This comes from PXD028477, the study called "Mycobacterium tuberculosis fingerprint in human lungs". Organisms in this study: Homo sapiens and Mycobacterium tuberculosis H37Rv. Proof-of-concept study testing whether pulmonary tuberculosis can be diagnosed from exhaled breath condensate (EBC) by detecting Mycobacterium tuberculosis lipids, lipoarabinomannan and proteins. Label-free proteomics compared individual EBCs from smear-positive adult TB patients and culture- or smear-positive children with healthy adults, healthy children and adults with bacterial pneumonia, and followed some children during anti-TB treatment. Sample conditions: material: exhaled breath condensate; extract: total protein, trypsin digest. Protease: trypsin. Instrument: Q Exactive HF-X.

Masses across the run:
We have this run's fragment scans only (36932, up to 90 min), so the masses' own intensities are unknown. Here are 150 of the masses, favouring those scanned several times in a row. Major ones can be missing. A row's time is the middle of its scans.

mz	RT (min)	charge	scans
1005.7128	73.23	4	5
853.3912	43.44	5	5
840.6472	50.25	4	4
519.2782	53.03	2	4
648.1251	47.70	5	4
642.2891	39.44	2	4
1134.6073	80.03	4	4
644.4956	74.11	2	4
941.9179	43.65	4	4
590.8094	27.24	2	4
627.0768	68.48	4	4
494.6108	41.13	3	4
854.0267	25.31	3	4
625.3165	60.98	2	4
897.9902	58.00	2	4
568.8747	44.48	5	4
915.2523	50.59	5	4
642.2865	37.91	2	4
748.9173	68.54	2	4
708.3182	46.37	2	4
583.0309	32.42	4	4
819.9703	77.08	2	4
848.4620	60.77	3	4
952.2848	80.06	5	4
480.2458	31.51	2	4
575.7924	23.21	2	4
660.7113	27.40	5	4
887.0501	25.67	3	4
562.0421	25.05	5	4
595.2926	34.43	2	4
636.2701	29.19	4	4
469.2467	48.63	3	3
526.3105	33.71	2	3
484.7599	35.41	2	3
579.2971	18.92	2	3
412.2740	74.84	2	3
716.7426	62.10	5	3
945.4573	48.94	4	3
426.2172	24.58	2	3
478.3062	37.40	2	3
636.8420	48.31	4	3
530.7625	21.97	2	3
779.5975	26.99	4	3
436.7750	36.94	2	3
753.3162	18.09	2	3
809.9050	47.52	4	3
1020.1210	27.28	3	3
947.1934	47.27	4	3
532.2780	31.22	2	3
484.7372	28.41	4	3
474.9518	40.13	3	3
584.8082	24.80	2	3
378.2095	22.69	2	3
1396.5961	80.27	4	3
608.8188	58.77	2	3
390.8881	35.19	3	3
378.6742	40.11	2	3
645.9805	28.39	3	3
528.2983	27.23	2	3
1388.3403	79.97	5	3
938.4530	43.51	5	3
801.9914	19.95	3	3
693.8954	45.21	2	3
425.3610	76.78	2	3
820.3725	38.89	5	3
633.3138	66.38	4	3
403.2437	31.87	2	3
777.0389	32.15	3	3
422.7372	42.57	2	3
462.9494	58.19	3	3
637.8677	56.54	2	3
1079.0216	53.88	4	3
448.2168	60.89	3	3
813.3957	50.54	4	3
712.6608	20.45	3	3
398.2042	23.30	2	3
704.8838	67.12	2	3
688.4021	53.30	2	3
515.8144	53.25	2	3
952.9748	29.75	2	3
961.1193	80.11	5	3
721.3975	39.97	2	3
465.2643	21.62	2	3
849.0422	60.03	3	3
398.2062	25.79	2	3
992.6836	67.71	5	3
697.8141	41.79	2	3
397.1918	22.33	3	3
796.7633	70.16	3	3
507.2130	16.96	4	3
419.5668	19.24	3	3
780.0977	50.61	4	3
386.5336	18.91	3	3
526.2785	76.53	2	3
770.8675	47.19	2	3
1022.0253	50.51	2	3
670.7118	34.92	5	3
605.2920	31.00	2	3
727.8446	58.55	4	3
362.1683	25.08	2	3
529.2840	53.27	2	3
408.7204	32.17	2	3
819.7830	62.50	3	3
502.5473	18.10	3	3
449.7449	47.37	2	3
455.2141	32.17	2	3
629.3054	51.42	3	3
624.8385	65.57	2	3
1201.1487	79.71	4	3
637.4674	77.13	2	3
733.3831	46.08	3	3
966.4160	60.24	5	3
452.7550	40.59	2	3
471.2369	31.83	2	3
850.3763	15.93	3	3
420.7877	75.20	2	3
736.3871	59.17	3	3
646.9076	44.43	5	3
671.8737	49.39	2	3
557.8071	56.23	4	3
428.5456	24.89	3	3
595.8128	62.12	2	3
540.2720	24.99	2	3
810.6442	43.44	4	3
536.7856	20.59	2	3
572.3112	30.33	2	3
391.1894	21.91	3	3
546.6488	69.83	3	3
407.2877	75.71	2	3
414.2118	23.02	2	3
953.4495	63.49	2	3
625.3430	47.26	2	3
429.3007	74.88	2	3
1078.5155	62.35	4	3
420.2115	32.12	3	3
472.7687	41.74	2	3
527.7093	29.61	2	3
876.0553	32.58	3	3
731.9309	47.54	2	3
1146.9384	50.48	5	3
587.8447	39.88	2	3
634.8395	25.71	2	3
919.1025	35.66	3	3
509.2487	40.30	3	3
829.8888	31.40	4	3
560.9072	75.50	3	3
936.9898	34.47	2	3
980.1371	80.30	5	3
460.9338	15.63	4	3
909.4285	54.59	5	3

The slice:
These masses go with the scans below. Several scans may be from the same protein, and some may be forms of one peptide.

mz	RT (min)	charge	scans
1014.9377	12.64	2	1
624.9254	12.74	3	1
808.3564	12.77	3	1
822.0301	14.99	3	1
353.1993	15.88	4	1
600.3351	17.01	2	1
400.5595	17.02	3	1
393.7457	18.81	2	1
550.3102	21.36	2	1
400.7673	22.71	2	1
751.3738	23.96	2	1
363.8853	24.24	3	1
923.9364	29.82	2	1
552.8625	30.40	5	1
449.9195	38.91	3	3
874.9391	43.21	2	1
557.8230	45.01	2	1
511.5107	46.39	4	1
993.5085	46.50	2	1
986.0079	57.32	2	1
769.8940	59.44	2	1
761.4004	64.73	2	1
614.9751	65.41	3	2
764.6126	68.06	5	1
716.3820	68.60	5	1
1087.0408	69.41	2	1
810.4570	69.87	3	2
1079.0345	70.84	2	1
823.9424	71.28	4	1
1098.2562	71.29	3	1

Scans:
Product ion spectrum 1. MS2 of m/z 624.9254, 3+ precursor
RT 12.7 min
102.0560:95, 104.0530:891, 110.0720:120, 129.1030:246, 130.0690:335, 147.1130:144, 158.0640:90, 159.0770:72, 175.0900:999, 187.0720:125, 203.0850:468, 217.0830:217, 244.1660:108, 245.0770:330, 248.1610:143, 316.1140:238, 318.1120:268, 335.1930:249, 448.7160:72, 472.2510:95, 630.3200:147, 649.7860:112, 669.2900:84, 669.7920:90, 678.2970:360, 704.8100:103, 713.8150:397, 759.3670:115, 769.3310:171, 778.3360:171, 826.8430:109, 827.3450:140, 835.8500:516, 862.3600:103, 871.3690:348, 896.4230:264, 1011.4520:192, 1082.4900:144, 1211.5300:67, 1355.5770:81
Fragment annotation: 102.0560 [E immonium]; 104.0530 [M immonium]; 110.0720 [H immonium]; 129.1030 [y1-H2O]; 147.1130 [y1]; 159.0770 [GT internal]; 175.0900 [a2]; 187.0720 [AD internal]; 203.0850 [b2]; 217.0830 [SE internal]; 245.0770 [DE internal]; 248.1610 [y2]; 316.1140 [ADE internal]; 318.1120 [b3]; 335.1930 [y3]; 448.7160 [y8^2]; 472.2510 [y4]; 630.3200 [y6]; 649.7860 [y12^2]; 669.2900 [y13-H2O^2]; 669.7920 [y13-H2O^2 M+1]; 678.2970 [y13^2]; 704.8100 [y14-H2O^2]; 713.8150 [y14^2]; 759.3670 [y7]; 769.3310 [y15-H2O^2]; 778.3360 [y15^2]; 826.8430 [y16-H2O^2]; 827.3450 [y16-H2O^2 M+1]; 835.8500 [y16^2]; 862.3600 [y17-H2O^2]; 871.3690 [y17^2]; 896.4230 [y8]; 1011.4520 [y9]; 1082.4900 [y10]; 1211.5300 [y11]; 1355.5770 [y13]
Call: MADEAGSEADHEGTHSTK - 99%
Protein: Fibrinogen alpha chain (FGA, P02671)

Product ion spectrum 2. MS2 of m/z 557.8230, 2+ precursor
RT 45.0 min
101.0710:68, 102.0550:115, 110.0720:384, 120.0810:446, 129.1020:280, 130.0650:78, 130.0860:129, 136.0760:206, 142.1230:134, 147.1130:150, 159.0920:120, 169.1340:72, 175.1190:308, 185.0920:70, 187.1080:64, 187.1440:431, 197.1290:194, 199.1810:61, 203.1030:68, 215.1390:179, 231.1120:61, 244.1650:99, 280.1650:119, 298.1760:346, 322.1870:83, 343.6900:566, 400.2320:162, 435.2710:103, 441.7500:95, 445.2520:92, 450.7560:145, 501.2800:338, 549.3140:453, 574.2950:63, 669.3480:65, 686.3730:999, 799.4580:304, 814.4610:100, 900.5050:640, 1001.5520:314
Fragment annotation: 110.0720 [H immonium]; 120.0810 [F immonium]; 175.1190 [y1]; 185.0920 [TT-H2O internal]; 187.1440 [a2]; 197.1290 [b2-H2O]; 203.1030 [TT internal]; 215.1390 [b2]; 298.1760 [b3-H2O]; 322.1870 [y2]; 343.6900 [y5^2]; 400.2320 [y6^2]; 435.2710 [y3]; 441.7500 [y7-H2O^2]; 450.7560 [y7^2]; 501.2800 [y8^2]; 549.3140 [y4]; 669.3480 [y5-NH3]; 686.3730 [y5]; 799.4580 [y6]; 900.5050 [y7]; 1001.5520 [y8]
Call: ITTIHNLFR - 99%
Protein: Heparin cofactor 2 (SERPIND1, P05546)

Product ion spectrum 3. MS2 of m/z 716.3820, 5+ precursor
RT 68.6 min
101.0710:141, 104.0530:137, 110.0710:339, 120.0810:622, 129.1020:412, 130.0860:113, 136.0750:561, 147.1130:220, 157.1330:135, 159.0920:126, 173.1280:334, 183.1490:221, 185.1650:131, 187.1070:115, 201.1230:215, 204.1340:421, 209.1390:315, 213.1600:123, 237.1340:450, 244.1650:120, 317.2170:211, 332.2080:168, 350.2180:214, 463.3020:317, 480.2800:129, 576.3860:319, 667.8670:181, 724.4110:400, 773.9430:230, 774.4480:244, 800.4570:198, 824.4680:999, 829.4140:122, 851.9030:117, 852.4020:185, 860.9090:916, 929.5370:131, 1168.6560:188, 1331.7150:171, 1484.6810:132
Fragment annotation: 104.0530 [M immonium]; 110.0710 [H immonium]; 129.1020 [y1-H2O]; 130.0860 [y1-NH3]; 136.0750 [Y immonium]; 147.1130 [y1]; 173.1280 [TV-CO internal]; 185.1650 [VI-CO internal]; 187.1070 [y2-NH3]; 201.1230 [TV internal]; 204.1340 [y2]; 209.1390 [a2]; 213.1600 [VI internal]; 237.1340 [b2]; 317.2170 [y3]; 332.2080 [b3-H2O]; 350.2180 [b3]; 463.3020 [b4]; 480.2800 [y4]; 576.3860 [b5]; 667.8670 [y11^2]; 724.4110 [y12^2]; 773.9430 [y13^2]; 774.4480 [y13^2 M+1]; 824.4680 [y14^2]; 851.9030 [b16-H2O^2]; 852.4020 [b16-NH3^2]; 860.9090 [b16^2]; 929.5370 [y16^2]
Call: HVIILMTDGLHNM[+15.9949]GGDPITVIDEIRDLLYIGK - 65%; alternatively HVIILM[+15.9949]TDGLHNMGGDPITVIDEIRDLLYIGK - 20%
Protein: Complement factor B (CFB, P00751)

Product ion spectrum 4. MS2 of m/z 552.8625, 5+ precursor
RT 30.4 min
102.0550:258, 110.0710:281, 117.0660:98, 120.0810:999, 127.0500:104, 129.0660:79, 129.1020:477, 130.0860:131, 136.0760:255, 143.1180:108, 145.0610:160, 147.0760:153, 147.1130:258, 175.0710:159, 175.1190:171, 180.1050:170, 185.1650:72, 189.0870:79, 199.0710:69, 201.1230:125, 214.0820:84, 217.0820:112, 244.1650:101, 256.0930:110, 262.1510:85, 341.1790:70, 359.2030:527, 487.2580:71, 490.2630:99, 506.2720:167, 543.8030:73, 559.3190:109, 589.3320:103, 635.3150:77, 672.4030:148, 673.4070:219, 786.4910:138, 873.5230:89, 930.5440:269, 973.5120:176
Fragment annotation: 102.0550 [E immonium]; 110.0710 [H immonium]; 117.0660 [a2]; 120.0810 [F immonium]; 127.0500 [b2-H2O]; 145.0610 [b2]; 147.0760 [SS-CO internal]; 175.0710 [SS internal]; 175.1190 [y1]; 180.1050 [y3^2]; 189.0870 [SE-CO internal]; 199.0710 [SE-H2O internal]; 217.0820 [SE internal]; 256.0930 [b3-H2O]; 262.1510 [y2]; 359.2030 [y3]; 487.2580 [y9^2]; 506.2720 [y4]; 635.3150 [y5]; 973.5120 [y9]
Call: GSESGIFTN[+0.9840]TKESSSHHPGIAEFPSR - 65%; alternatively GSESGIFTNTKESSSHHPGIAEFPSR via the M+1 peak - 5%
Protein: Fibrinogen alpha chain (FGA, P02671), if the peptide is right

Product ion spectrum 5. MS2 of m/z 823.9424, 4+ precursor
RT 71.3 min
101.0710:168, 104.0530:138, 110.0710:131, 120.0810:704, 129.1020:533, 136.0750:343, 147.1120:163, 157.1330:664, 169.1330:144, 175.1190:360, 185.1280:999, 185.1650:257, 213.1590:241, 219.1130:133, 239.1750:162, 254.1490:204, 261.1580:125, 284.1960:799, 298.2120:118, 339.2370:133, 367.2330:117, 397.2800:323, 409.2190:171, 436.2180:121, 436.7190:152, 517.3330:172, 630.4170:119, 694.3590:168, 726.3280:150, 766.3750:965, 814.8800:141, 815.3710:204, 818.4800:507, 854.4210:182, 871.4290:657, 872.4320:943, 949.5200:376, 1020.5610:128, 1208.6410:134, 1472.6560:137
Fragment annotation: 101.0710 [Q immonium]; 104.0530 [M immonium]; 120.0810 [F immonium]; 129.1020 [y1-H2O]; 147.1120 [y1]; 185.1650 [a2]; 213.1590 [b2]; 254.1490 [PVG internal]; 284.1960 [LGL internal]; 367.2330 [PVGI internal]; 517.3330 [y5]; 630.4170 [y6]; 694.3590 [b12^2]; 818.4800 [y8]; 949.5200 [y9]; 1020.5610 [y10]; 1208.6410 [y12]
Call: VLKDQVNTFDNIFIAPVGISTAMGMISLGLK - 90%
Protein: Heparin cofactor 2 (SERPIND1, P05546)

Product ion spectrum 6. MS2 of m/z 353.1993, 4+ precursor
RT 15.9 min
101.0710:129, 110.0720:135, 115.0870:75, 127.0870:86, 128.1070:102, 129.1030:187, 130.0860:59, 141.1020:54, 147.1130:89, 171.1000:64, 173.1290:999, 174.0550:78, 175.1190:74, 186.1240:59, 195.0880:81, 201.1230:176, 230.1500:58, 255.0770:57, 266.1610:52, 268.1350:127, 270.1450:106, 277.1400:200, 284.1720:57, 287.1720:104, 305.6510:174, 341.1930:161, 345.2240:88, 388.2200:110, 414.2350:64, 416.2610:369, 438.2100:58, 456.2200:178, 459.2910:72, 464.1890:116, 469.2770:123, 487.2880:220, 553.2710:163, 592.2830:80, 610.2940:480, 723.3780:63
Fragment annotation: 110.0720 [H immonium]; 129.1030 [y1-H2O]; 130.0860 [y1-NH3]; 147.1130 [y1]; 171.1000 [y3^2]; 173.1290 [a2]; 195.0880 [GH internal]; 201.1230 [b2]; 266.1610 [y2-H2O]; 268.1350 [y5-H2O^2]; 277.1400 [y5^2]; 284.1720 [y2]; 287.1720 [TK[+57.0215] internal]; 305.6510 [y6^2]; 341.1930 [y3]; 388.2200 [TK[+57.0215]T internal]; 438.2100 [y4-H2O]; 456.2200 [y4]; 459.2910 [a4]; 469.2770 [b4-H2O]; 487.2880 [b4]; 553.2710 [y5]; 592.2830 [y6-H2O]; 610.2940 [y6]; 723.3780 [y7]
Call: TVTK[+57.0215]TVIGPDGHK - 70%
Protein: Fibrinogen alpha chain (FGA, P02671), if the peptide is right

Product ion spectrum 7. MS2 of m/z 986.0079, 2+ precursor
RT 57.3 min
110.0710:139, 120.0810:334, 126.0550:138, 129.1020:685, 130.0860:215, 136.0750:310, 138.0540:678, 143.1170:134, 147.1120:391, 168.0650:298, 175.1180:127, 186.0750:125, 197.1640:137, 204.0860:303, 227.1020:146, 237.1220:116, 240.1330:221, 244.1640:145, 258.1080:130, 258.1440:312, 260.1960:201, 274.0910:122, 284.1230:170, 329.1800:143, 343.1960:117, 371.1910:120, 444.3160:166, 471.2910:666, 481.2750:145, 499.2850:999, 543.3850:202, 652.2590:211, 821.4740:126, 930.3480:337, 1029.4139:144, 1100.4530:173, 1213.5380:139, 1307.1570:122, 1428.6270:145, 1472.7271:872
Fragment annotation: 120.0810 [F immonium]; 129.1020 [y1-H2O]; 130.0860 [y1-NH3]; 136.0750 [Y immonium]; 147.1120 [y1]; 227.1020 [PE internal]; 240.1330 [b2-H2O]; 258.1080 [EAG internal]; 258.1440 [b2]; 260.1960 [y2]; 329.1800 [b3]; 371.1910 [EAGI internal]; 444.3160 [y4]; 471.2910 [a5]; 481.2750 [b5-H2O]; 499.2850 [b5]; 543.3850 [y5]; 652.2590 [PEFYD internal]; 821.4740 [y7]; 1428.6270 [b12]; 1472.7271 [y12]
Call: KEAGIPEFYDYDVALIK - 99%
Protein: Complement factor B (CFB, P00751)

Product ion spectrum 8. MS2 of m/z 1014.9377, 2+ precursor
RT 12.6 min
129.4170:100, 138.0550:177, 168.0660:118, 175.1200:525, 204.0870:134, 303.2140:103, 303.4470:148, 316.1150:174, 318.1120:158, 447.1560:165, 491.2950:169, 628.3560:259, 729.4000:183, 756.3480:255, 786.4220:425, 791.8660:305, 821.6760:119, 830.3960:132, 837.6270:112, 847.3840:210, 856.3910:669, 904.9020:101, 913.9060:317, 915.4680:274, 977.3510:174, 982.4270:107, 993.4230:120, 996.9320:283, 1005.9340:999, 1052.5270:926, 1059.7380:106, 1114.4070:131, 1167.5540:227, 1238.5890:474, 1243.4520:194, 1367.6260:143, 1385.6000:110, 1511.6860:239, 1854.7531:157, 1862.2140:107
Against scan 1, the neutral mass is about 156.11 Da heavier. Recurring here: that scan's b3. Moved by the same mass: that scan's y1 to 303.2140 (y2 here), y3 to 491.2950 (y4 here), y4 to 628.3560 (y5 here), y6 to 786.4220 (y7 here), y7 to 915.4680 (y8 here).
Fragment annotation: 175.1200 [y1]; 303.2140 [y2]; 316.1150 [ADE internal]; 318.1120 [b3]; 447.1560 [b4]; 491.2950 [y4]; 628.3560 [y5]; 729.4000 [y6]; 756.3480 [y14^2]; 786.4220 [y7]; 791.8660 [y15^2]; 847.3840 [y16-H2O^2]; 856.3910 [y16^2]; 904.9020 [y17-H2O^2]; 913.9060 [y17^2]; 915.4680 [y8]; 977.3510 [b10]; 1005.9340 [prec-H2O^2]; 1052.5270 [y9]; 1114.4070 [b11]; 1167.5540 [y10]; 1238.5890 [y11]; 1243.4520 [b12]; 1367.6260 [y12]; 1511.6860 [y14]; 1854.7531 [b18]
Call: MADEAGSEADHEGTHSTKR - 99%
Protein: Fibrinogen alpha chain (FGA, P02671)

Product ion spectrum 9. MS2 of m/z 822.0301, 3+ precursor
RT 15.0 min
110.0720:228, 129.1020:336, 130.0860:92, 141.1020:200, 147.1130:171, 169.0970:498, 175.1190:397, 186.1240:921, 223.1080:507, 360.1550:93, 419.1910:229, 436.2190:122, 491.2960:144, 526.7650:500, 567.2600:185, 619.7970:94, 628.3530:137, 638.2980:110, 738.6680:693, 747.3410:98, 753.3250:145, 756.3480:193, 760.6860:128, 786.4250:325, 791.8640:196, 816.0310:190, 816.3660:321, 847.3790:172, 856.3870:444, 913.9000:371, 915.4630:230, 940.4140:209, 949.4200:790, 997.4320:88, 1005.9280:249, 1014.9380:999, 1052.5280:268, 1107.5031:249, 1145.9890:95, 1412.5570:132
Against scan 8, this peptide measures about 435.21 Da heavier. Recurring here: that scan's y5, y7, y8, y9, y14^2, y15^2, y16^2 and y17^2. Moved by the same mass: scan 8's b3 to 753.3250 (b6 here), b10 to 1412.5570 (b13 here).
Fragment annotation: 110.0720 [H immonium]; 175.1190 [y1]; 223.1080 [a2]; 419.1910 [b3-NH3]; 436.2190 [b3]; 491.2960 [y4]; 526.7650 [y9^2]; 567.2600 [b4]; 619.7970 [y11^2]; 628.3530 [y5]; 638.2980 [b5]; 738.6680 [y20^3]; 747.3410 [y14-H2O^2]; 753.3250 [b6]; 756.3480 [y14^2]; 786.4250 [y7]; 791.8640 [y15^2]; 816.0310 [prec-H2O^3]; 816.3660 [prec-H2O^3 M+1]; 847.3790 [y16-H2O^2]; 856.3870 [y16^2]; 913.9000 [y17^2]; 915.4630 [y8]; 940.4140 [y18-H2O^2]; 949.4200 [y18^2]; 1005.9280 [y19-H2O^2]; 1014.9380 [y19^2]; 1052.5280 [y9]; 1107.5031 [y20^2]; 1412.5570 [b13]
Call: SYK[+57.0215]MADEAGSEADHEGTHSTKR - 90%
Protein: Fibrinogen alpha chain (FGA, P02671)

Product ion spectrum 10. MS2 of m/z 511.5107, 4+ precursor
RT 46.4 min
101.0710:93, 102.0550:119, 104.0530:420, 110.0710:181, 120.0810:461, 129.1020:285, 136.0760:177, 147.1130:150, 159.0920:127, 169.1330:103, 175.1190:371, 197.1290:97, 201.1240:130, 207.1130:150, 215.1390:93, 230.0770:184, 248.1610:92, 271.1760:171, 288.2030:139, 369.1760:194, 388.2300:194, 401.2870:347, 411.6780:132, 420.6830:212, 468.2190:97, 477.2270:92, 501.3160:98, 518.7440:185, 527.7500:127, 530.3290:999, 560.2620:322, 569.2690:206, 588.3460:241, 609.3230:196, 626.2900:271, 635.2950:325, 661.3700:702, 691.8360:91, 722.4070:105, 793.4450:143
Fragment annotation: 102.0550 [E immonium]; 104.0530 [M immonium]; 110.0710 [H immonium]; 175.1190 [y1]; 197.1290 [LT-H2O internal]; 201.1240 [SL internal]; 215.1390 [LT internal]; 271.1760 [y2-NH3]; 288.2030 [y2]; 401.2870 [y3]; 411.6780 [b7-H2O^2]; 420.6830 [b7^2]; 468.2190 [b8-H2O^2]; 477.2270 [b8^2]; 518.7440 [b9-H2O^2]; 527.7500 [b9^2]; 530.3290 [y4]; 569.2690 [b10-H2O^2]; 626.2900 [b11-H2O^2]; 635.2950 [b11^2]; 661.3700 [y5]; 691.8360 [b12^2]
Call: NNK[+57.0215]DSHSLTTNIMEILR - 35%; alternatively NNKDSH[+57.0215]SLTTNIMEILR - 30%
Protein: Fibrinogen alpha chain (FGA, P02671), if the peptide is right

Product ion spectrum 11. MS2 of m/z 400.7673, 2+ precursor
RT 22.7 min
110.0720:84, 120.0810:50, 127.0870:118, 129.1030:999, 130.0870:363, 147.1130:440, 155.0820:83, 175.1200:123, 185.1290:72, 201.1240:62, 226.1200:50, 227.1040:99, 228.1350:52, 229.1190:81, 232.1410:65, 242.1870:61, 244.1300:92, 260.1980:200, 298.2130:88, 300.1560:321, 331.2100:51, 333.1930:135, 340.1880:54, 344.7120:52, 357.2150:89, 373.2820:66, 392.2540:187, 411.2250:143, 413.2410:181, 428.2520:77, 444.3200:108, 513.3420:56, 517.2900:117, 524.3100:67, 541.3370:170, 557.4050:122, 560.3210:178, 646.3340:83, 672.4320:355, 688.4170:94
Fragment annotation: 129.1030 [y1-H2O]; 130.0870 [y1-NH3]; 147.1130 [y1]; 185.1290 [IA internal]; 201.1240 [DI-CO internal]; 226.1200 [b2-H2O]; 227.1040 [b2-NH3]; 229.1190 [DI internal]; 242.1870 [y2-H2O]; 244.1300 [b2]; 260.1980 [y2]; 298.2130 [IAL internal]; 300.1560 [DIA internal]; 340.1880 [b3-NH3]; 357.2150 [b3]; 373.2820 [y3]; 392.2540 [prec-NH3^2]; 411.2250 [b4-NH3]; 413.2410 [DIAL internal]; 428.2520 [b4]; 444.3200 [y4]; 513.3420 [a5]; 524.3100 [b5-NH3]; 541.3370 [b5]; 557.4050 [y5]; 672.4320 [y6]
Call: KDIALLK - 99%
Protein: Plasminogen (PLG, P00747) (or a close relative)

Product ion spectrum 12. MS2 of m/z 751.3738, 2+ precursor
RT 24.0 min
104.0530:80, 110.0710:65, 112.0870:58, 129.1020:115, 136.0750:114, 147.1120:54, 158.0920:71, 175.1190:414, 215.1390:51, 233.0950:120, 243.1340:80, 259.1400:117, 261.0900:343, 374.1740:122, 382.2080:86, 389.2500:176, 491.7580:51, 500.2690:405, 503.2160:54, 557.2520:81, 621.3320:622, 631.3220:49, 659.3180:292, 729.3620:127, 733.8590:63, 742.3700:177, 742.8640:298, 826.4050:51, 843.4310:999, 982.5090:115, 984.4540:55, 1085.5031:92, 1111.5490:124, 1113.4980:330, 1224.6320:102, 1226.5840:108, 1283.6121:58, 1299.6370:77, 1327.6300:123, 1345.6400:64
Fragment annotation: 104.0530 [M immonium]; 112.0870 [R-NH3 immonium]; 158.0920 [y1-NH3]; 175.1190 [y1]; 215.1390 [IT internal]; 233.0950 [a2]; 243.1340 [EL internal]; 259.1400 [y2-NH3]; 261.0900 [b2]; 374.1740 [b3]; 389.2500 [y3]; 491.7580 [y9-NH3^2]; 500.2690 [y9^2]; 503.2160 [b4]; 557.2520 [b10^2]; 621.3320 [y11^2]; 631.3220 [a5]; 659.3180 [b5]; 742.3700 [prec-H2O^2]; 742.8640 [prec-NH3^2]; 826.4050 [y8-NH3]; 843.4310 [y8]; 982.5090 [y9-NH3]; 984.4540 [b9]; 1085.5031 [a10]; 1111.5490 [y10-NH3]; 1113.4980 [b10]; 1224.6320 [y11-NH3]; 1226.5840 [b11]; 1299.6370 [a12]; 1327.6300 [b12]
Call: MELERPGGNEITR - 99%
Protein: Fibrinogen alpha chain (FGA, P02671)

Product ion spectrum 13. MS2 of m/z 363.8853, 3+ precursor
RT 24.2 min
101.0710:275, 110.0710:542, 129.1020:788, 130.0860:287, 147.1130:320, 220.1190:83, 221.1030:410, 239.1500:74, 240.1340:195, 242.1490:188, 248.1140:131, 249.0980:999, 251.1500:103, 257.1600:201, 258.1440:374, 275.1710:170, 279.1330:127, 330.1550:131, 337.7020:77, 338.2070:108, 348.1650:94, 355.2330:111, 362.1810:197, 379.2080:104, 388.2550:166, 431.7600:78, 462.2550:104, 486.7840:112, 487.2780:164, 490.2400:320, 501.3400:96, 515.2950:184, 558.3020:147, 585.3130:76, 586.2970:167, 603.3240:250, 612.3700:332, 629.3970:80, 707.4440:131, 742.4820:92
Fragment annotation: -
Call: unassigned

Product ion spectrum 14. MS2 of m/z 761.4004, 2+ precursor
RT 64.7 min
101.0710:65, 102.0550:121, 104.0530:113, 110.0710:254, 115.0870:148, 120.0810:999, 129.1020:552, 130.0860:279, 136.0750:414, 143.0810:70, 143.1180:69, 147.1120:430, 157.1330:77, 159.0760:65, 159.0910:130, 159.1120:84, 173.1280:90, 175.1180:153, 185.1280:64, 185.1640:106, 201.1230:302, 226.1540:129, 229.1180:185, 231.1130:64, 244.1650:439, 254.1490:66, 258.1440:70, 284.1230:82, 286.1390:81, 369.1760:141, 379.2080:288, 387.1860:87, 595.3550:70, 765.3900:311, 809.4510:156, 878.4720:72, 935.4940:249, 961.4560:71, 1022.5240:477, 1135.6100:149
Fragment annotation: 120.0810 [F immonium]; 159.0760 [GT internal]; 175.1180 [y1]; 201.1230 [a2]; 229.1180 [b2]; 258.1440 [a3]; 286.1390 [b3]; 369.1760 [b4-H2O]; 379.2080 [y3]; 387.1860 [b4]; 765.3900 [y7]; 878.4720 [y8]; 935.4940 [y9]; 1022.5240 [y10]; 1135.6100 [y11]
Call: DLGTLSGIGTLDGFR - 99%
Protein: Fibrinogen alpha chain (FGA, P02671)

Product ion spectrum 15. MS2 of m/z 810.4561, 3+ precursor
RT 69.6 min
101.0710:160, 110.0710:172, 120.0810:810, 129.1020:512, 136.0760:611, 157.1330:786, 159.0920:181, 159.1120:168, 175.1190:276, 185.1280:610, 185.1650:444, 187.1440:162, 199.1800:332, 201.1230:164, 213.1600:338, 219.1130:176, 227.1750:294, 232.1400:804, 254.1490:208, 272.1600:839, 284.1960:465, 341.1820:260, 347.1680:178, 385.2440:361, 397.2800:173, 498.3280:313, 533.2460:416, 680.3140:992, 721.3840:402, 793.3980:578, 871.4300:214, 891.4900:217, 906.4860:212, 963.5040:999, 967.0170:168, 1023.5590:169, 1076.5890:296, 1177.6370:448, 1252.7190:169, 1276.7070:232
Fragment annotation: 120.0810 [F immonium]; 159.0920 [W immonium]; 175.1190 [y1]; 199.1800 [LL-CO internal]; 201.1230 [LS internal]; 227.1750 [LL internal]; 232.1400 [y2]; 254.1490 [b3-H2O]; 272.1600 [b3]; 284.1960 [GLL internal]; 341.1820 [PDK internal]; 347.1680 [y3]; 385.2440 [b4]; 397.2800 [GLLL internal]; 498.3280 [b5]; 533.2460 [y4]; 680.3140 [y5]; 793.3980 [y6]; 906.4860 [y7]; 963.5040 [y8]; 1076.5890 [y9]; 1177.6370 [y10]; 1252.7190 [b12]; 1276.7070 [y11]
Call: TGLLLLSDPDKVTIGLLFWDGR - 99%
Protein: Inter-alpha-trypsin inhibitor heavy chain H4 (ITIH4, Q14624)

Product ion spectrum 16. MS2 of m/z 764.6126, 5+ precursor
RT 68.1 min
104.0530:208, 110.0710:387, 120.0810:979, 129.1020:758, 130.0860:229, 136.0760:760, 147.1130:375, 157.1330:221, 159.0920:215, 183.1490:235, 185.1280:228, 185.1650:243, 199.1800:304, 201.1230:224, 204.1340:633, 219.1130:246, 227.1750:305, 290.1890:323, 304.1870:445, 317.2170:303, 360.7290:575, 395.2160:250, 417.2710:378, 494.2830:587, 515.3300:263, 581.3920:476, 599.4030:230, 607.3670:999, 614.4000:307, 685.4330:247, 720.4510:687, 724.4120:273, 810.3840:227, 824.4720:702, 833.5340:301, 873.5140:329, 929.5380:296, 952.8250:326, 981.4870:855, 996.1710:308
Fragment annotation: 104.0530 [M immonium]; 110.0710 [H immonium]; 129.1020 [y1-H2O]; 130.0860 [y1-NH3]; 136.0760 [Y immonium]; 147.1130 [y1]; 199.1800 [II-CO internal]; 201.1230 [TV internal]; 204.1340 [y2]; 227.1750 [II internal]; 304.1870 [b5^2]; 317.2170 [y3]; 360.7290 [b6^2]; 395.2160 [b3]; 417.2710 [b7^2]; 494.2830 [b4]; 607.3670 [b5]; 720.4510 [b6]; 724.4120 [y12^2]; 824.4720 [y14^2]; 833.5340 [b7]; 929.5380 [y16^2]; 981.4870 [b18^2]; 996.1710 [y27^3]
Call: TRHVIILMTDGLHNMGGDPITVIDEIRDLLYIGK - 90%
Protein: Complement factor B (CFB, P00751)

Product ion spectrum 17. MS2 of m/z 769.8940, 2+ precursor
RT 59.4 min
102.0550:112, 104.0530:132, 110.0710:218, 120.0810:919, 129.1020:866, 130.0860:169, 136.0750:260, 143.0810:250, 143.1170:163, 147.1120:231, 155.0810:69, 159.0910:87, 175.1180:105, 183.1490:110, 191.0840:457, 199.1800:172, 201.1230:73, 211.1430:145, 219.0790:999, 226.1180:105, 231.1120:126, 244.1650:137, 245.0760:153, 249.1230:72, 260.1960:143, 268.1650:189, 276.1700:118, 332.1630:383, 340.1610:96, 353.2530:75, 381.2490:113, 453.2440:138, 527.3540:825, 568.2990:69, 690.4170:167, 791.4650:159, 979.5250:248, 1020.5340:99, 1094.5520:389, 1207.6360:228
Fragment annotation: 104.0530 [M immonium]; 129.1020 [y1-H2O]; 130.0860 [y1-NH3]; 136.0750 [Y immonium]; 147.1120 [y1]; 155.0810 [PG internal]; 191.0840 [a2]; 219.0790 [b2]; 260.1960 [y2]; 268.1650 [PGI internal]; 332.1630 [b3]; 381.2490 [PGII internal]; 453.2440 [y8-NH3^2]; 527.3540 [y5]; 690.4170 [y6]; 791.4650 [y7]; 979.5250 [y9]; 1094.5520 [y10]; 1207.6360 [y11]
Call: SMIIDGMTYPGIIK - 90%
Protein: Inter-alpha-trypsin inhibitor heavy chain H4 (ITIH4, Q14624)

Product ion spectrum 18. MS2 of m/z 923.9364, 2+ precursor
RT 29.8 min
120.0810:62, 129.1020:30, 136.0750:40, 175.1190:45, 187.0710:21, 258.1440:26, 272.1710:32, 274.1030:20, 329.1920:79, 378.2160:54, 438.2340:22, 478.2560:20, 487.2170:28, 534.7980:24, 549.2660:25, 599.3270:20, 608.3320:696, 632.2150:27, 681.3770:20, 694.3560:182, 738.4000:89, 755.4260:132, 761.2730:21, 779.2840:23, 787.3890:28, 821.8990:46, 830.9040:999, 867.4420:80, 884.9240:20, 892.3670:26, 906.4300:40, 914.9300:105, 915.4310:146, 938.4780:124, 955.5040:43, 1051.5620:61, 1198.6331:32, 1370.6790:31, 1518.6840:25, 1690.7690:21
Fragment annotation: 120.0810 [F immonium]; 175.1190 [y1]; 187.0710 [b2]; 272.1710 [y2]; 274.1030 [b3]; 329.1920 [y3]; 478.2560 [y10^2]; 534.7980 [y11^2]; 599.3270 [y12-H2O^2]; 608.3320 [y12^2]; 632.2150 [b7]; 681.3770 [y7-NH3]; 694.3560 [y14^2]; 738.4000 [y8-NH3]; 755.4260 [y8]; 761.2730 [b8-H2O]; 779.2840 [b8]; 787.3890 [y16^2]; 821.8990 [y17-H2O^2]; 830.9040 [y17^2]; 867.4420 [y9-NH3]; 892.3670 [b9]; 914.9300 [prec-H2O^2]; 915.4310 [prec-NH3^2]; 938.4780 [y10-NH3]; 955.5040 [y10]; 1051.5620 [y11-NH3]; 1198.6331 [y12-NH3]; 1370.6790 [y14-NH3]; 1518.6840 [b16]
Call: ADSGEGDFLAEGGGVRGPR - 99%
Protein: Fibrinogen alpha chain (FGA, P02671)

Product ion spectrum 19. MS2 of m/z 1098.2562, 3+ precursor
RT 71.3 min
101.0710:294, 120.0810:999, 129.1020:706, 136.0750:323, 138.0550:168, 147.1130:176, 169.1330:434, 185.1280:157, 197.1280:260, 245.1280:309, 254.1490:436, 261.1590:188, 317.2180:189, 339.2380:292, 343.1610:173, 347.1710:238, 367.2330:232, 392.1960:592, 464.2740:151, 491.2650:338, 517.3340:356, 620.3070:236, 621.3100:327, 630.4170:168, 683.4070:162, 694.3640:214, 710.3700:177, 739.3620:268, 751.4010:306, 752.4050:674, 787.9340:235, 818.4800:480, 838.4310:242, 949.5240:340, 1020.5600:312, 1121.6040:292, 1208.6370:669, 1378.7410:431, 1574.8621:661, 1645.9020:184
Same neutral mass as scan 5, in a different charge state and at about the same time. Recurring here: that scan's b12^2, y1, y5, y6, y8, y9, y10 and y12.
Fragment annotation: 101.0710 [Q immonium]; 120.0810 [F immonium]; 129.1020 [y1-H2O]; 147.1130 [y1]; 169.1330 [PV-CO internal]; 185.1280 [IA internal]; 197.1280 [PV internal]; 254.1490 [PVG internal]; 261.1590 [IF internal]; 317.2180 [y3]; 343.1610 [DQV internal]; 367.2330 [PVGI internal]; 517.3340 [y5]; 630.4170 [y6]; 683.4070 [b6]; 694.3640 [b12^2]; 787.9340 [y16^2]; 818.4800 [y8]; 949.5240 [y9]; 1020.5600 [y10]; 1121.6040 [y11]; 1208.6370 [y12]; 1378.7410 [y14]; 1574.8621 [y16]; 1645.9020 [y17]
Call: VLKDQVNTFDNIFIAPVGISTAMGMISLGLK - 90%
Protein: Heparin cofactor 2 (SERPIND1, P05546)

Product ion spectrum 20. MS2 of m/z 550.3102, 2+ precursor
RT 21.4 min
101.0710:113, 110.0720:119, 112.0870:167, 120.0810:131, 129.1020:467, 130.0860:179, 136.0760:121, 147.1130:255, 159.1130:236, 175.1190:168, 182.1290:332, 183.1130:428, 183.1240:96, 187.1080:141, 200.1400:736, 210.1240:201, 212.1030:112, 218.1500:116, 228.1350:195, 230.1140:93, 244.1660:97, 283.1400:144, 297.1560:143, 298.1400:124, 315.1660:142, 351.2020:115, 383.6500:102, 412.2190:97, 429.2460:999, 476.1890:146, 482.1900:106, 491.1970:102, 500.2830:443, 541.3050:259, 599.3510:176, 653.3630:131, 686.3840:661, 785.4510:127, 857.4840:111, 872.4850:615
Fragment annotation: 101.0710 [a1]; 129.1020 [y1-H2O]; 130.0860 [y1-NH3]; 147.1130 [y1]; 159.1130 [VS-CO internal]; 187.1080 [VS internal]; 200.1400 [a2]; 210.1240 [b2-H2O]; 212.1030 [PN internal]; 218.1500 [y2]; 228.1350 [b2]; 283.1400 [APN internal]; 297.1560 [b3-H2O]; 298.1400 [b3-NH3]; 315.1660 [b3]; 412.2190 [y4-NH3]; 429.2460 [y4]; 500.2830 [y5]; 541.3050 [prec-H2O^2]; 599.3510 [y6]; 653.3630 [b7-H2O]; 686.3840 [y7]; 785.4510 [y8]; 872.4850 [y9]
Call: QVSVSVAPNAK - 99%
Protein: Inter-alpha-trypsin inhibitor heavy chain H4 (ITIH4, Q14624)

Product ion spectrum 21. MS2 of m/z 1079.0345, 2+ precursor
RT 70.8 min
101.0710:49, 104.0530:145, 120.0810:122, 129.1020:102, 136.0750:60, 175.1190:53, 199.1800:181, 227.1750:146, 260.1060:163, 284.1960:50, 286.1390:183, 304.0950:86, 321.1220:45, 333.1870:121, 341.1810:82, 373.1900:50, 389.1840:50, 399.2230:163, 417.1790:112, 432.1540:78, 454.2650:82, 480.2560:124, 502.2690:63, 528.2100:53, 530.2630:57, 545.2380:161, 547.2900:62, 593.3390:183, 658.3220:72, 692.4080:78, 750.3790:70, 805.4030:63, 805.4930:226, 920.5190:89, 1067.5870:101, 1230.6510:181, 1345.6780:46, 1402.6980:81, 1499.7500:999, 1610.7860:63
Fragment annotation: 101.0710 [Q immonium]; 104.0530 [M immonium]; 120.0810 [F immonium]; 136.0750 [Y immonium]; 175.1190 [y1]; 199.1800 [a2]; 227.1750 [b2]; 260.1060 [MQ internal]; 284.1960 [b3]; 286.1390 [LGD internal]; 304.0950 [GDM internal]; 333.1870 [y3]; 399.2230 [b4]; 417.1790 [LGDM internal]; 432.1540 [GDMQ internal]; 480.2560 [y4]; 502.2690 [a5]; 530.2630 [b5]; 593.3390 [y5]; 658.3220 [b6]; 692.4080 [y6]; 750.3790 [y13^2]; 805.4030 [y14-H2O^2]; 805.4930 [y7]; 920.5190 [y8]; 1067.5870 [y9]; 1230.6510 [y10]; 1345.6780 [y11]; 1402.6980 [y12]; 1499.7500 [y13]; 1610.7860 [y14-NH3]
Call: ILGDMQPGDYFDLVLFGTR - 99%
Protein: Inter-alpha-trypsin inhibitor heavy chain H1 (ITIH1, P19827)

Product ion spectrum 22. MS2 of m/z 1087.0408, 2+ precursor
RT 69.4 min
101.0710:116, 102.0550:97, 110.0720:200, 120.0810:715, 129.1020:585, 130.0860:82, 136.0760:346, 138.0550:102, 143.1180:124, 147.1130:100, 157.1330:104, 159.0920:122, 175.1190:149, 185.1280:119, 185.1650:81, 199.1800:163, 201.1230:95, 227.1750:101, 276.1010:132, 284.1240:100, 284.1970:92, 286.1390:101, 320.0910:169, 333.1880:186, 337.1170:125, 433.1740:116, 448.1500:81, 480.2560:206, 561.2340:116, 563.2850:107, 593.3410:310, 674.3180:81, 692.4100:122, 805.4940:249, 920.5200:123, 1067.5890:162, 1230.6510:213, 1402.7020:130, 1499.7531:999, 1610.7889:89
Against scan 21, this peptide measures about 16.01 Da heavier. Recurring here: scan 21's y5, y6, y7, y8, y9, y10, y12 and y13.
Fragment annotation: 101.0710 [Q immonium]; 120.0810 [F immonium]; 136.0760 [Y immonium]; 175.1190 [y1]; 199.1800 [a2]; 227.1750 [b2]; 276.1010 [M[+15.9949]Q internal]; 284.1970 [b3]; 286.1390 [LGD internal]; 320.0910 [GDM[+15.9949] internal]; 333.1880 [y3]; 433.1740 [LGDM[+15.9949] internal]; 448.1500 [GDM[+15.9949]Q internal]; 480.2560 [y4]; 593.3410 [y5]; 674.3180 [b6]; 692.4100 [y6]; 805.4940 [y7]; 920.5200 [y8]; 1067.5890 [y9]; 1230.6510 [y10]; 1402.7020 [y12]; 1499.7531 [y13]; 1610.7889 [y14-NH3]
Call: ILGDM[+15.9949]QPGDYFDLVLFGTR - 99%
Protein: Inter-alpha-trypsin inhibitor heavy chain H1 (ITIH1, P19827)

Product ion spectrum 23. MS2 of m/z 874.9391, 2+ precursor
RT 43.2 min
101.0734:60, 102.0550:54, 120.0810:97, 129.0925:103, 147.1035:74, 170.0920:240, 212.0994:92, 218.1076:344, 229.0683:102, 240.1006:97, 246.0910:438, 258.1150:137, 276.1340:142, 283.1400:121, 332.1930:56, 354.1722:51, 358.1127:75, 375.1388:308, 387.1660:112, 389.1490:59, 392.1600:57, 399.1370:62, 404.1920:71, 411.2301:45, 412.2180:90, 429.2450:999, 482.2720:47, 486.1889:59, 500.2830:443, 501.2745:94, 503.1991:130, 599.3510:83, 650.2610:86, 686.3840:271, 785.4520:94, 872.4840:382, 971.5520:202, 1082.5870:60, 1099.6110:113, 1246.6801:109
Compared with scan 20, the neutral mass is about 649.26 Da heavier. Shared peaks include that scan's y4, y5, y6, y7, y8 and y9.
Fragment annotation: 102.0550 [E immonium]; 120.0810 [F immonium]; 246.0910 [b2]; 276.1340 [QF internal]; 283.1400 [APN internal]; 332.1930 [y3]; 389.1490 [MEQ internal]; 404.1920 [QFQ internal]; 412.2180 [y4-NH3]; 429.2450 [y4]; 500.2830 [y5]; 599.3510 [y6]; 650.2610 [b5]; 686.3840 [y7]; 785.4520 [y8]; 872.4840 [y9]; 971.5520 [y10]; 1082.5870 [y11-NH3]; 1099.6110 [y11]; 1246.6801 [y12]
Call: NMEQFQVSVSVAPNAK - 99%
Protein: Inter-alpha-trypsin inhibitor heavy chain H4 (ITIH4, Q14624)

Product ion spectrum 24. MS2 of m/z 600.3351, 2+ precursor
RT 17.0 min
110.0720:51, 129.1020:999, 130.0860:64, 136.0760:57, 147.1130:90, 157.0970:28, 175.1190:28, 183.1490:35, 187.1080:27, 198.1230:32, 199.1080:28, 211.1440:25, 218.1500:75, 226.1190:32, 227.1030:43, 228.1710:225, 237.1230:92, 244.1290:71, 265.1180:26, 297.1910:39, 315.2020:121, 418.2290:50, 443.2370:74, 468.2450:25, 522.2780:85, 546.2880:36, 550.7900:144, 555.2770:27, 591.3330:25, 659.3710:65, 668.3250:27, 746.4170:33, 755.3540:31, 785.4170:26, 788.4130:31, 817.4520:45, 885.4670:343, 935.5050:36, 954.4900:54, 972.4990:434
Fragment annotation: 129.1020 [y1-H2O]; 130.0860 [y1-NH3]; 147.1130 [y1]; 199.1080 [PE-CO internal]; 211.1440 [b2-NH3]; 218.1500 [y2]; 227.1030 [PE internal]; 228.1710 [b2]; 297.1910 [b3-H2O]; 315.2020 [b3]; 418.2290 [y4]; 443.2370 [y8^2]; 468.2450 [PELQ internal]; 546.2880 [y5]; 591.3330 [prec-H2O^2]; 659.3710 [y6]; 668.3250 [PELQAE internal]; 788.4130 [y7]; 885.4670 [y8]; 954.4900 [y9-H2O]; 972.4990 [y9]
Call: VKSPELQAEAK - 99%
Protein: Apolipoprotein A-II (APOA2, P02652)

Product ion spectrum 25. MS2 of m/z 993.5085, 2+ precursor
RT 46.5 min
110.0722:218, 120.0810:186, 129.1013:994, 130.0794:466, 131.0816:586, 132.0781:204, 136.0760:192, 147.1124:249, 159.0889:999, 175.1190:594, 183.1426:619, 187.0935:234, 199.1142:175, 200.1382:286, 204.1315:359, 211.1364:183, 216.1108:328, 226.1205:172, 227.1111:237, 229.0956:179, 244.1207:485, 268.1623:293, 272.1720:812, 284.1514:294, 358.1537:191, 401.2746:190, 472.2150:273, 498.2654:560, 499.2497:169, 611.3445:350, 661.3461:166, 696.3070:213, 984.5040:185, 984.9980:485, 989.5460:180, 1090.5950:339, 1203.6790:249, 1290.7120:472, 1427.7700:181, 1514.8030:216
Fragment annotation: 110.0722 [H immonium]; 175.1190 [y1]; 229.0956 [b2]; 472.2150 [b4]; 696.3070 [b6]; 984.5040 [prec-H2O^2]; 984.9980 [prec-NH3^2]; 989.5460 [y8]; 1090.5950 [y9]; 1203.6790 [y10]; 1290.7120 [y11]; 1427.7700 [y12]; 1514.8030 [y13]
Call: NNKDSHSLTTNIMEILR - 99%
Protein: Fibrinogen alpha chain (FGA, P02671)

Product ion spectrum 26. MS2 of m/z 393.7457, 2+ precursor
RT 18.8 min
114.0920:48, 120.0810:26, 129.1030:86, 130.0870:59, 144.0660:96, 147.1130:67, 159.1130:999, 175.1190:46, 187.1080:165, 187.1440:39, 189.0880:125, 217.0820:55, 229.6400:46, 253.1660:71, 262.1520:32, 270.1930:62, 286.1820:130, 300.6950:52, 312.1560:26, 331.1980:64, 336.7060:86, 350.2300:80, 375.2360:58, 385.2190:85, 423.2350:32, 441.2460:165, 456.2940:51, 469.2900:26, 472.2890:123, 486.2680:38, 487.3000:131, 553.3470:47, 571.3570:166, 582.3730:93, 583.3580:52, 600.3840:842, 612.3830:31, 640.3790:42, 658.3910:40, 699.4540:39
Fragment annotation: 129.1030 [y1-H2O]; 130.0870 [y1-NH3]; 147.1130 [y1]; 159.1130 [a2]; 187.1080 [b2]; 270.1930 [IR internal]; 300.6950 [y5^2]; 331.1980 [y3]; 350.2300 [y6^2]; 456.2940 [b4]; 469.2900 [y4-H2O]; 487.3000 [y4]; 553.3470 [b5]; 582.3730 [y5-H2O]; 583.3580 [y5-NH3]; 600.3840 [y5]; 612.3830 [a6]; 640.3790 [b6]; 699.4540 [y6]
Call: SVIRPSK - 99%
Protein: Complement factor B (CFB, P00751)

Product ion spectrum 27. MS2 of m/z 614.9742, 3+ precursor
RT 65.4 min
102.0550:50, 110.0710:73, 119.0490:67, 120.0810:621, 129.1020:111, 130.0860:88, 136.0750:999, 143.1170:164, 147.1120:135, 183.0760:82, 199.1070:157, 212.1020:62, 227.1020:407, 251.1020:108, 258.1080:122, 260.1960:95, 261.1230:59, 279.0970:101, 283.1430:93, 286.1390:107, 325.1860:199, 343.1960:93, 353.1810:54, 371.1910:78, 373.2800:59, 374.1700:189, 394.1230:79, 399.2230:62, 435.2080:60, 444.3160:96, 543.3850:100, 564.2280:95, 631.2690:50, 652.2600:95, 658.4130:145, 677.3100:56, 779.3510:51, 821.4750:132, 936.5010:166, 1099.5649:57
Against scan 7, the neutral mass is about 128.10 Da lighter. Recurring here: scan 7's y1, y2, y4, y5 and y7. Shifted by that mass: that scan's b5 to 371.1910 (b4 here).
Fragment annotation: 102.0550 [a1]; 120.0810 [F immonium]; 129.1020 [y1-H2O]; 130.0860 [y1-NH3]; 136.0750 [Y immonium]; 147.1120 [y1]; 183.0760 [b2-H2O]; 199.1070 [PE-CO internal]; 227.1020 [PE internal]; 251.1020 [YD-CO internal]; 258.1080 [b3]; 260.1960 [y2]; 279.0970 [YD internal]; 286.1390 [DVA internal]; 343.1960 [a4]; 353.1810 [b4-H2O]; 371.1910 [b4]; 373.2800 [y3]; 374.1700 [PEF internal]; 394.1230 [DYD internal]; 399.2230 [DVAL internal]; 444.3160 [y4]; 543.3850 [y5]; 652.2600 [PEFYD internal]; 658.4130 [y6]; 821.4750 [y7]; 936.5010 [y8]; 1099.5649 [y9]
Call: EAGIPEFYDYDVALIK - 99%
Protein: Complement factor B (CFB, P00751)

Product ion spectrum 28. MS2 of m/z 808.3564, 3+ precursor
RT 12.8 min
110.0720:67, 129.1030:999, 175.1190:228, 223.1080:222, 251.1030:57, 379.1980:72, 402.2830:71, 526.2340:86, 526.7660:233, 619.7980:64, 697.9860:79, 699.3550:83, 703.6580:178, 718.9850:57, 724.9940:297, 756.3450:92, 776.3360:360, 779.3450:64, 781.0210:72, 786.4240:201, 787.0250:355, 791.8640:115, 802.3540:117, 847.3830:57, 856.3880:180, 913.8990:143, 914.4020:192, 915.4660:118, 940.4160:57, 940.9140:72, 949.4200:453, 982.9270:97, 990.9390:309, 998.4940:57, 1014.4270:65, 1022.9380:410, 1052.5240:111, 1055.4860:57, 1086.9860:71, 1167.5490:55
Compared with scan 9, the neutral mass is about 41.02 Da lighter. Shared peaks include scan 9's y9, y9^2, y11^2, y14^2, y15^2, y16^2, y17^2 and y18^2. Moved by the same mass, divided by the ion's charge: that scan's b4 to 526.2340, y20^2 to 1086.9860, y20^3 to 724.9940.
Fragment annotation: 110.0720 [H immonium]; 175.1190 [y1]; 223.1080 [a2]; 251.1030 [b2]; 379.1980 [b3]; 526.2340 [b4]; 526.7660 [y9^2]; 619.7980 [y11^2]; 724.9940 [y20^3]; 756.3450 [y14^2]; 779.3450 [y21^3]; 786.4240 [y7]; 787.0250 [prec-CH4SO^3]; 791.8640 [y15^2]; 802.3540 [prec-H2O^3]; 847.3830 [y16-H2O^2]; 856.3880 [y16^2]; 913.8990 [y17^2]; 914.4020 [y17^2 M+1]; 915.4660 [y8]; 940.4160 [y18-H2O^2]; 940.9140 [y18-NH3^2]; 949.4200 [y18^2]; 990.9390 [y19-CH4SO^2]; 1014.4270 [y19-NH3^2]; 1022.9380 [y19^2]; 1052.5240 [y9]; 1086.9860 [y20^2]; 1167.5490 [y10]
Call: SYKM[+15.9949]ADEAGSEADHEGTHSTKR - 99%
Protein: Fibrinogen alpha chain (FGA, P02671)

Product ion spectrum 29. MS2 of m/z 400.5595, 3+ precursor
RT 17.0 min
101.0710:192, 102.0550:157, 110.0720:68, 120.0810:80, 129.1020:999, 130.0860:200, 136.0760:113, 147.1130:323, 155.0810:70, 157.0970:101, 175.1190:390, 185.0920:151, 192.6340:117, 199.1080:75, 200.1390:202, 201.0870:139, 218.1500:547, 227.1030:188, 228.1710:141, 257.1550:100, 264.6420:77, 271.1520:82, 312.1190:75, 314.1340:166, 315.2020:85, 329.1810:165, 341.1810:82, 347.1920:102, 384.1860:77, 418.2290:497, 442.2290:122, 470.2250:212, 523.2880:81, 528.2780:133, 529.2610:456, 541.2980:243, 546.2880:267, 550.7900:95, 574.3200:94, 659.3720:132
Same neutral mass as scan 24, in a different charge state and at about the same time. Recurring here: that scan's b2, b3, y1, y2, y4, y5 and y6.
Fragment annotation: 101.0710 [Q immonium]; 102.0550 [E immonium]; 129.1020 [y1-H2O]; 130.0860 [y1-NH3]; 147.1130 [y1]; 157.0970 [SP-CO internal]; 185.0920 [SP internal]; 199.1080 [PE-CO internal]; 200.1390 [y2-H2O]; 201.0870 [AE internal]; 218.1500 [y2]; 227.1030 [PE internal]; 228.1710 [b2]; 264.6420 [y5-H2O^2]; 271.1520 [b5^2]; 314.1340 [SPE internal]; 315.2020 [b3]; 329.1810 [y3-H2O]; 347.1920 [y3]; 418.2290 [y4]; 442.2290 [KSPE internal]; 523.2880 [b5-H2O]; 528.2780 [y5-H2O]; 529.2610 [y5-NH3]; 541.2980 [b5]; 546.2880 [y5]; 659.3720 [y6]
Call: VKSPELQAEAK - 99%
Protein: Apolipoprotein A-II (APOA2, P02652)

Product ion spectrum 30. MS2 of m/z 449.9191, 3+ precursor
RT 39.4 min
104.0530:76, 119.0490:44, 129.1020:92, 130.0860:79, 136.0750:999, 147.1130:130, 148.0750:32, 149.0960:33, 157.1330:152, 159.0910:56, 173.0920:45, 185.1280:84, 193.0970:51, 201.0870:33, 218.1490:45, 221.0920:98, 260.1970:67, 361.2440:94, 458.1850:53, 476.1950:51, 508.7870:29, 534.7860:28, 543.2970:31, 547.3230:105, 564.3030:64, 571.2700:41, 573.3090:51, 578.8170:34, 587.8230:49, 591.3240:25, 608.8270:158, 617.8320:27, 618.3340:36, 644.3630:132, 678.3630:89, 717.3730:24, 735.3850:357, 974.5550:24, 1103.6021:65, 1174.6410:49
Fragment annotation: -
Call: not identified

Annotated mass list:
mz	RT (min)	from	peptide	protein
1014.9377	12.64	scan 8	MADEAGSEADHEGTHSTKR	FGA
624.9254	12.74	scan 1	MADEAGSEADHEGTHSTK	FGA
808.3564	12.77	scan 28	SYKM[+15.9949]ADEAGSEADHEGTHSTKR	FGA
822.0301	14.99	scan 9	SYK[+57.0215]MADEAGSEADHEGTHSTKR	FGA
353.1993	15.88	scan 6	TVTK[+57.0215]TVIGPDGHK (uncertain)	FGA, if the peptide is right
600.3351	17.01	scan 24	VKSPELQAEAK	APOA2
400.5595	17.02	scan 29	VKSPELQAEAK	APOA2
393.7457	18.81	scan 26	SVIRPSK	CFB
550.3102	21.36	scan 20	QVSVSVAPNAK	ITIH4
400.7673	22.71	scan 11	KDIALLK	PLG (or a close relative)
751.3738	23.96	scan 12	MELERPGGNEITR	FGA
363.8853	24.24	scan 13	unlabelled	-
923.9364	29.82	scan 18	ADSGEGDFLAEGGGVRGPR	FGA
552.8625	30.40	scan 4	GSESGIFTN[+0.9840]TKESSSHHPGIAEFPSR (uncertain)	FGA, if the peptide is right
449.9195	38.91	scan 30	unlabelled	-
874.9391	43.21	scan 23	NMEQFQVSVSVAPNAK	ITIH4
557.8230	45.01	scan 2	ITTIHNLFR	SERPIND1
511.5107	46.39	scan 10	NNK[+57.0215]DSHSLTTNIMEILR (only a guess)	FGA, if the peptide is right
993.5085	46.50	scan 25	NNKDSHSLTTNIMEILR	FGA
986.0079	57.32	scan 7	KEAGIPEFYDYDVALIK	CFB
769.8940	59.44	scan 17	SMIIDGMTYPGIIK	ITIH4
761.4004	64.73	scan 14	DLGTLSGIGTLDGFR	FGA
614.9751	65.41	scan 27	EAGIPEFYDYDVALIK	CFB
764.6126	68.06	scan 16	TRHVIILMTDGLHNMGGDPITVIDEIRDLLYIGK	CFB
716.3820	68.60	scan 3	HVIILMTDGLHNM[+15.9949]GGDPITVIDEIRDLLYIGK (site uncertain)	CFB
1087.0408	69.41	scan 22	ILGDM[+15.9949]QPGDYFDLVLFGTR	ITIH1
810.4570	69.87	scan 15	TGLLLLSDPDKVTIGLLFWDGR	ITIH4
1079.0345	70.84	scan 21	ILGDMQPGDYFDLVLFGTR	ITIH1
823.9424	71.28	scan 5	VLKDQVNTFDNIFIAPVGISTAMGMISLGLK	SERPIND1
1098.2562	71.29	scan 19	VLKDQVNTFDNIFIAPVGISTAMGMISLGLK	SERPIND1

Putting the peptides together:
- Scans 1, 8, 9, 12, 14, 18, 25 and 28: 7 peptides of Fibrinogen alpha chain (FGA, P02671). These scans cover residues 20-38, 98-114, 259-271, 496-510 and 600-621 of its 866 residues. Scans 4, 6 and 10 may belong here too.
- Scans 2, 5 and 19: 2 peptides of Heparin cofactor 2 (SERPIND1, P05546). These scans cover residues 140-170 and 195-203 of its 499 residues.
- Scans 3, 7, 16, 26 and 27: 5 peptides of Complement factor B (CFB, P00751). These scans cover residues 380-413, 500-506 and 565-581 of its 764 residues.
- Scans 15, 17, 20 and 23: 4 peptides of Inter-alpha-trypsin inhibitor heavy chain H4 (ITIH4, Q14624). These scans cover residues 83-96, 124-139 and 832-853 of its 930 residues.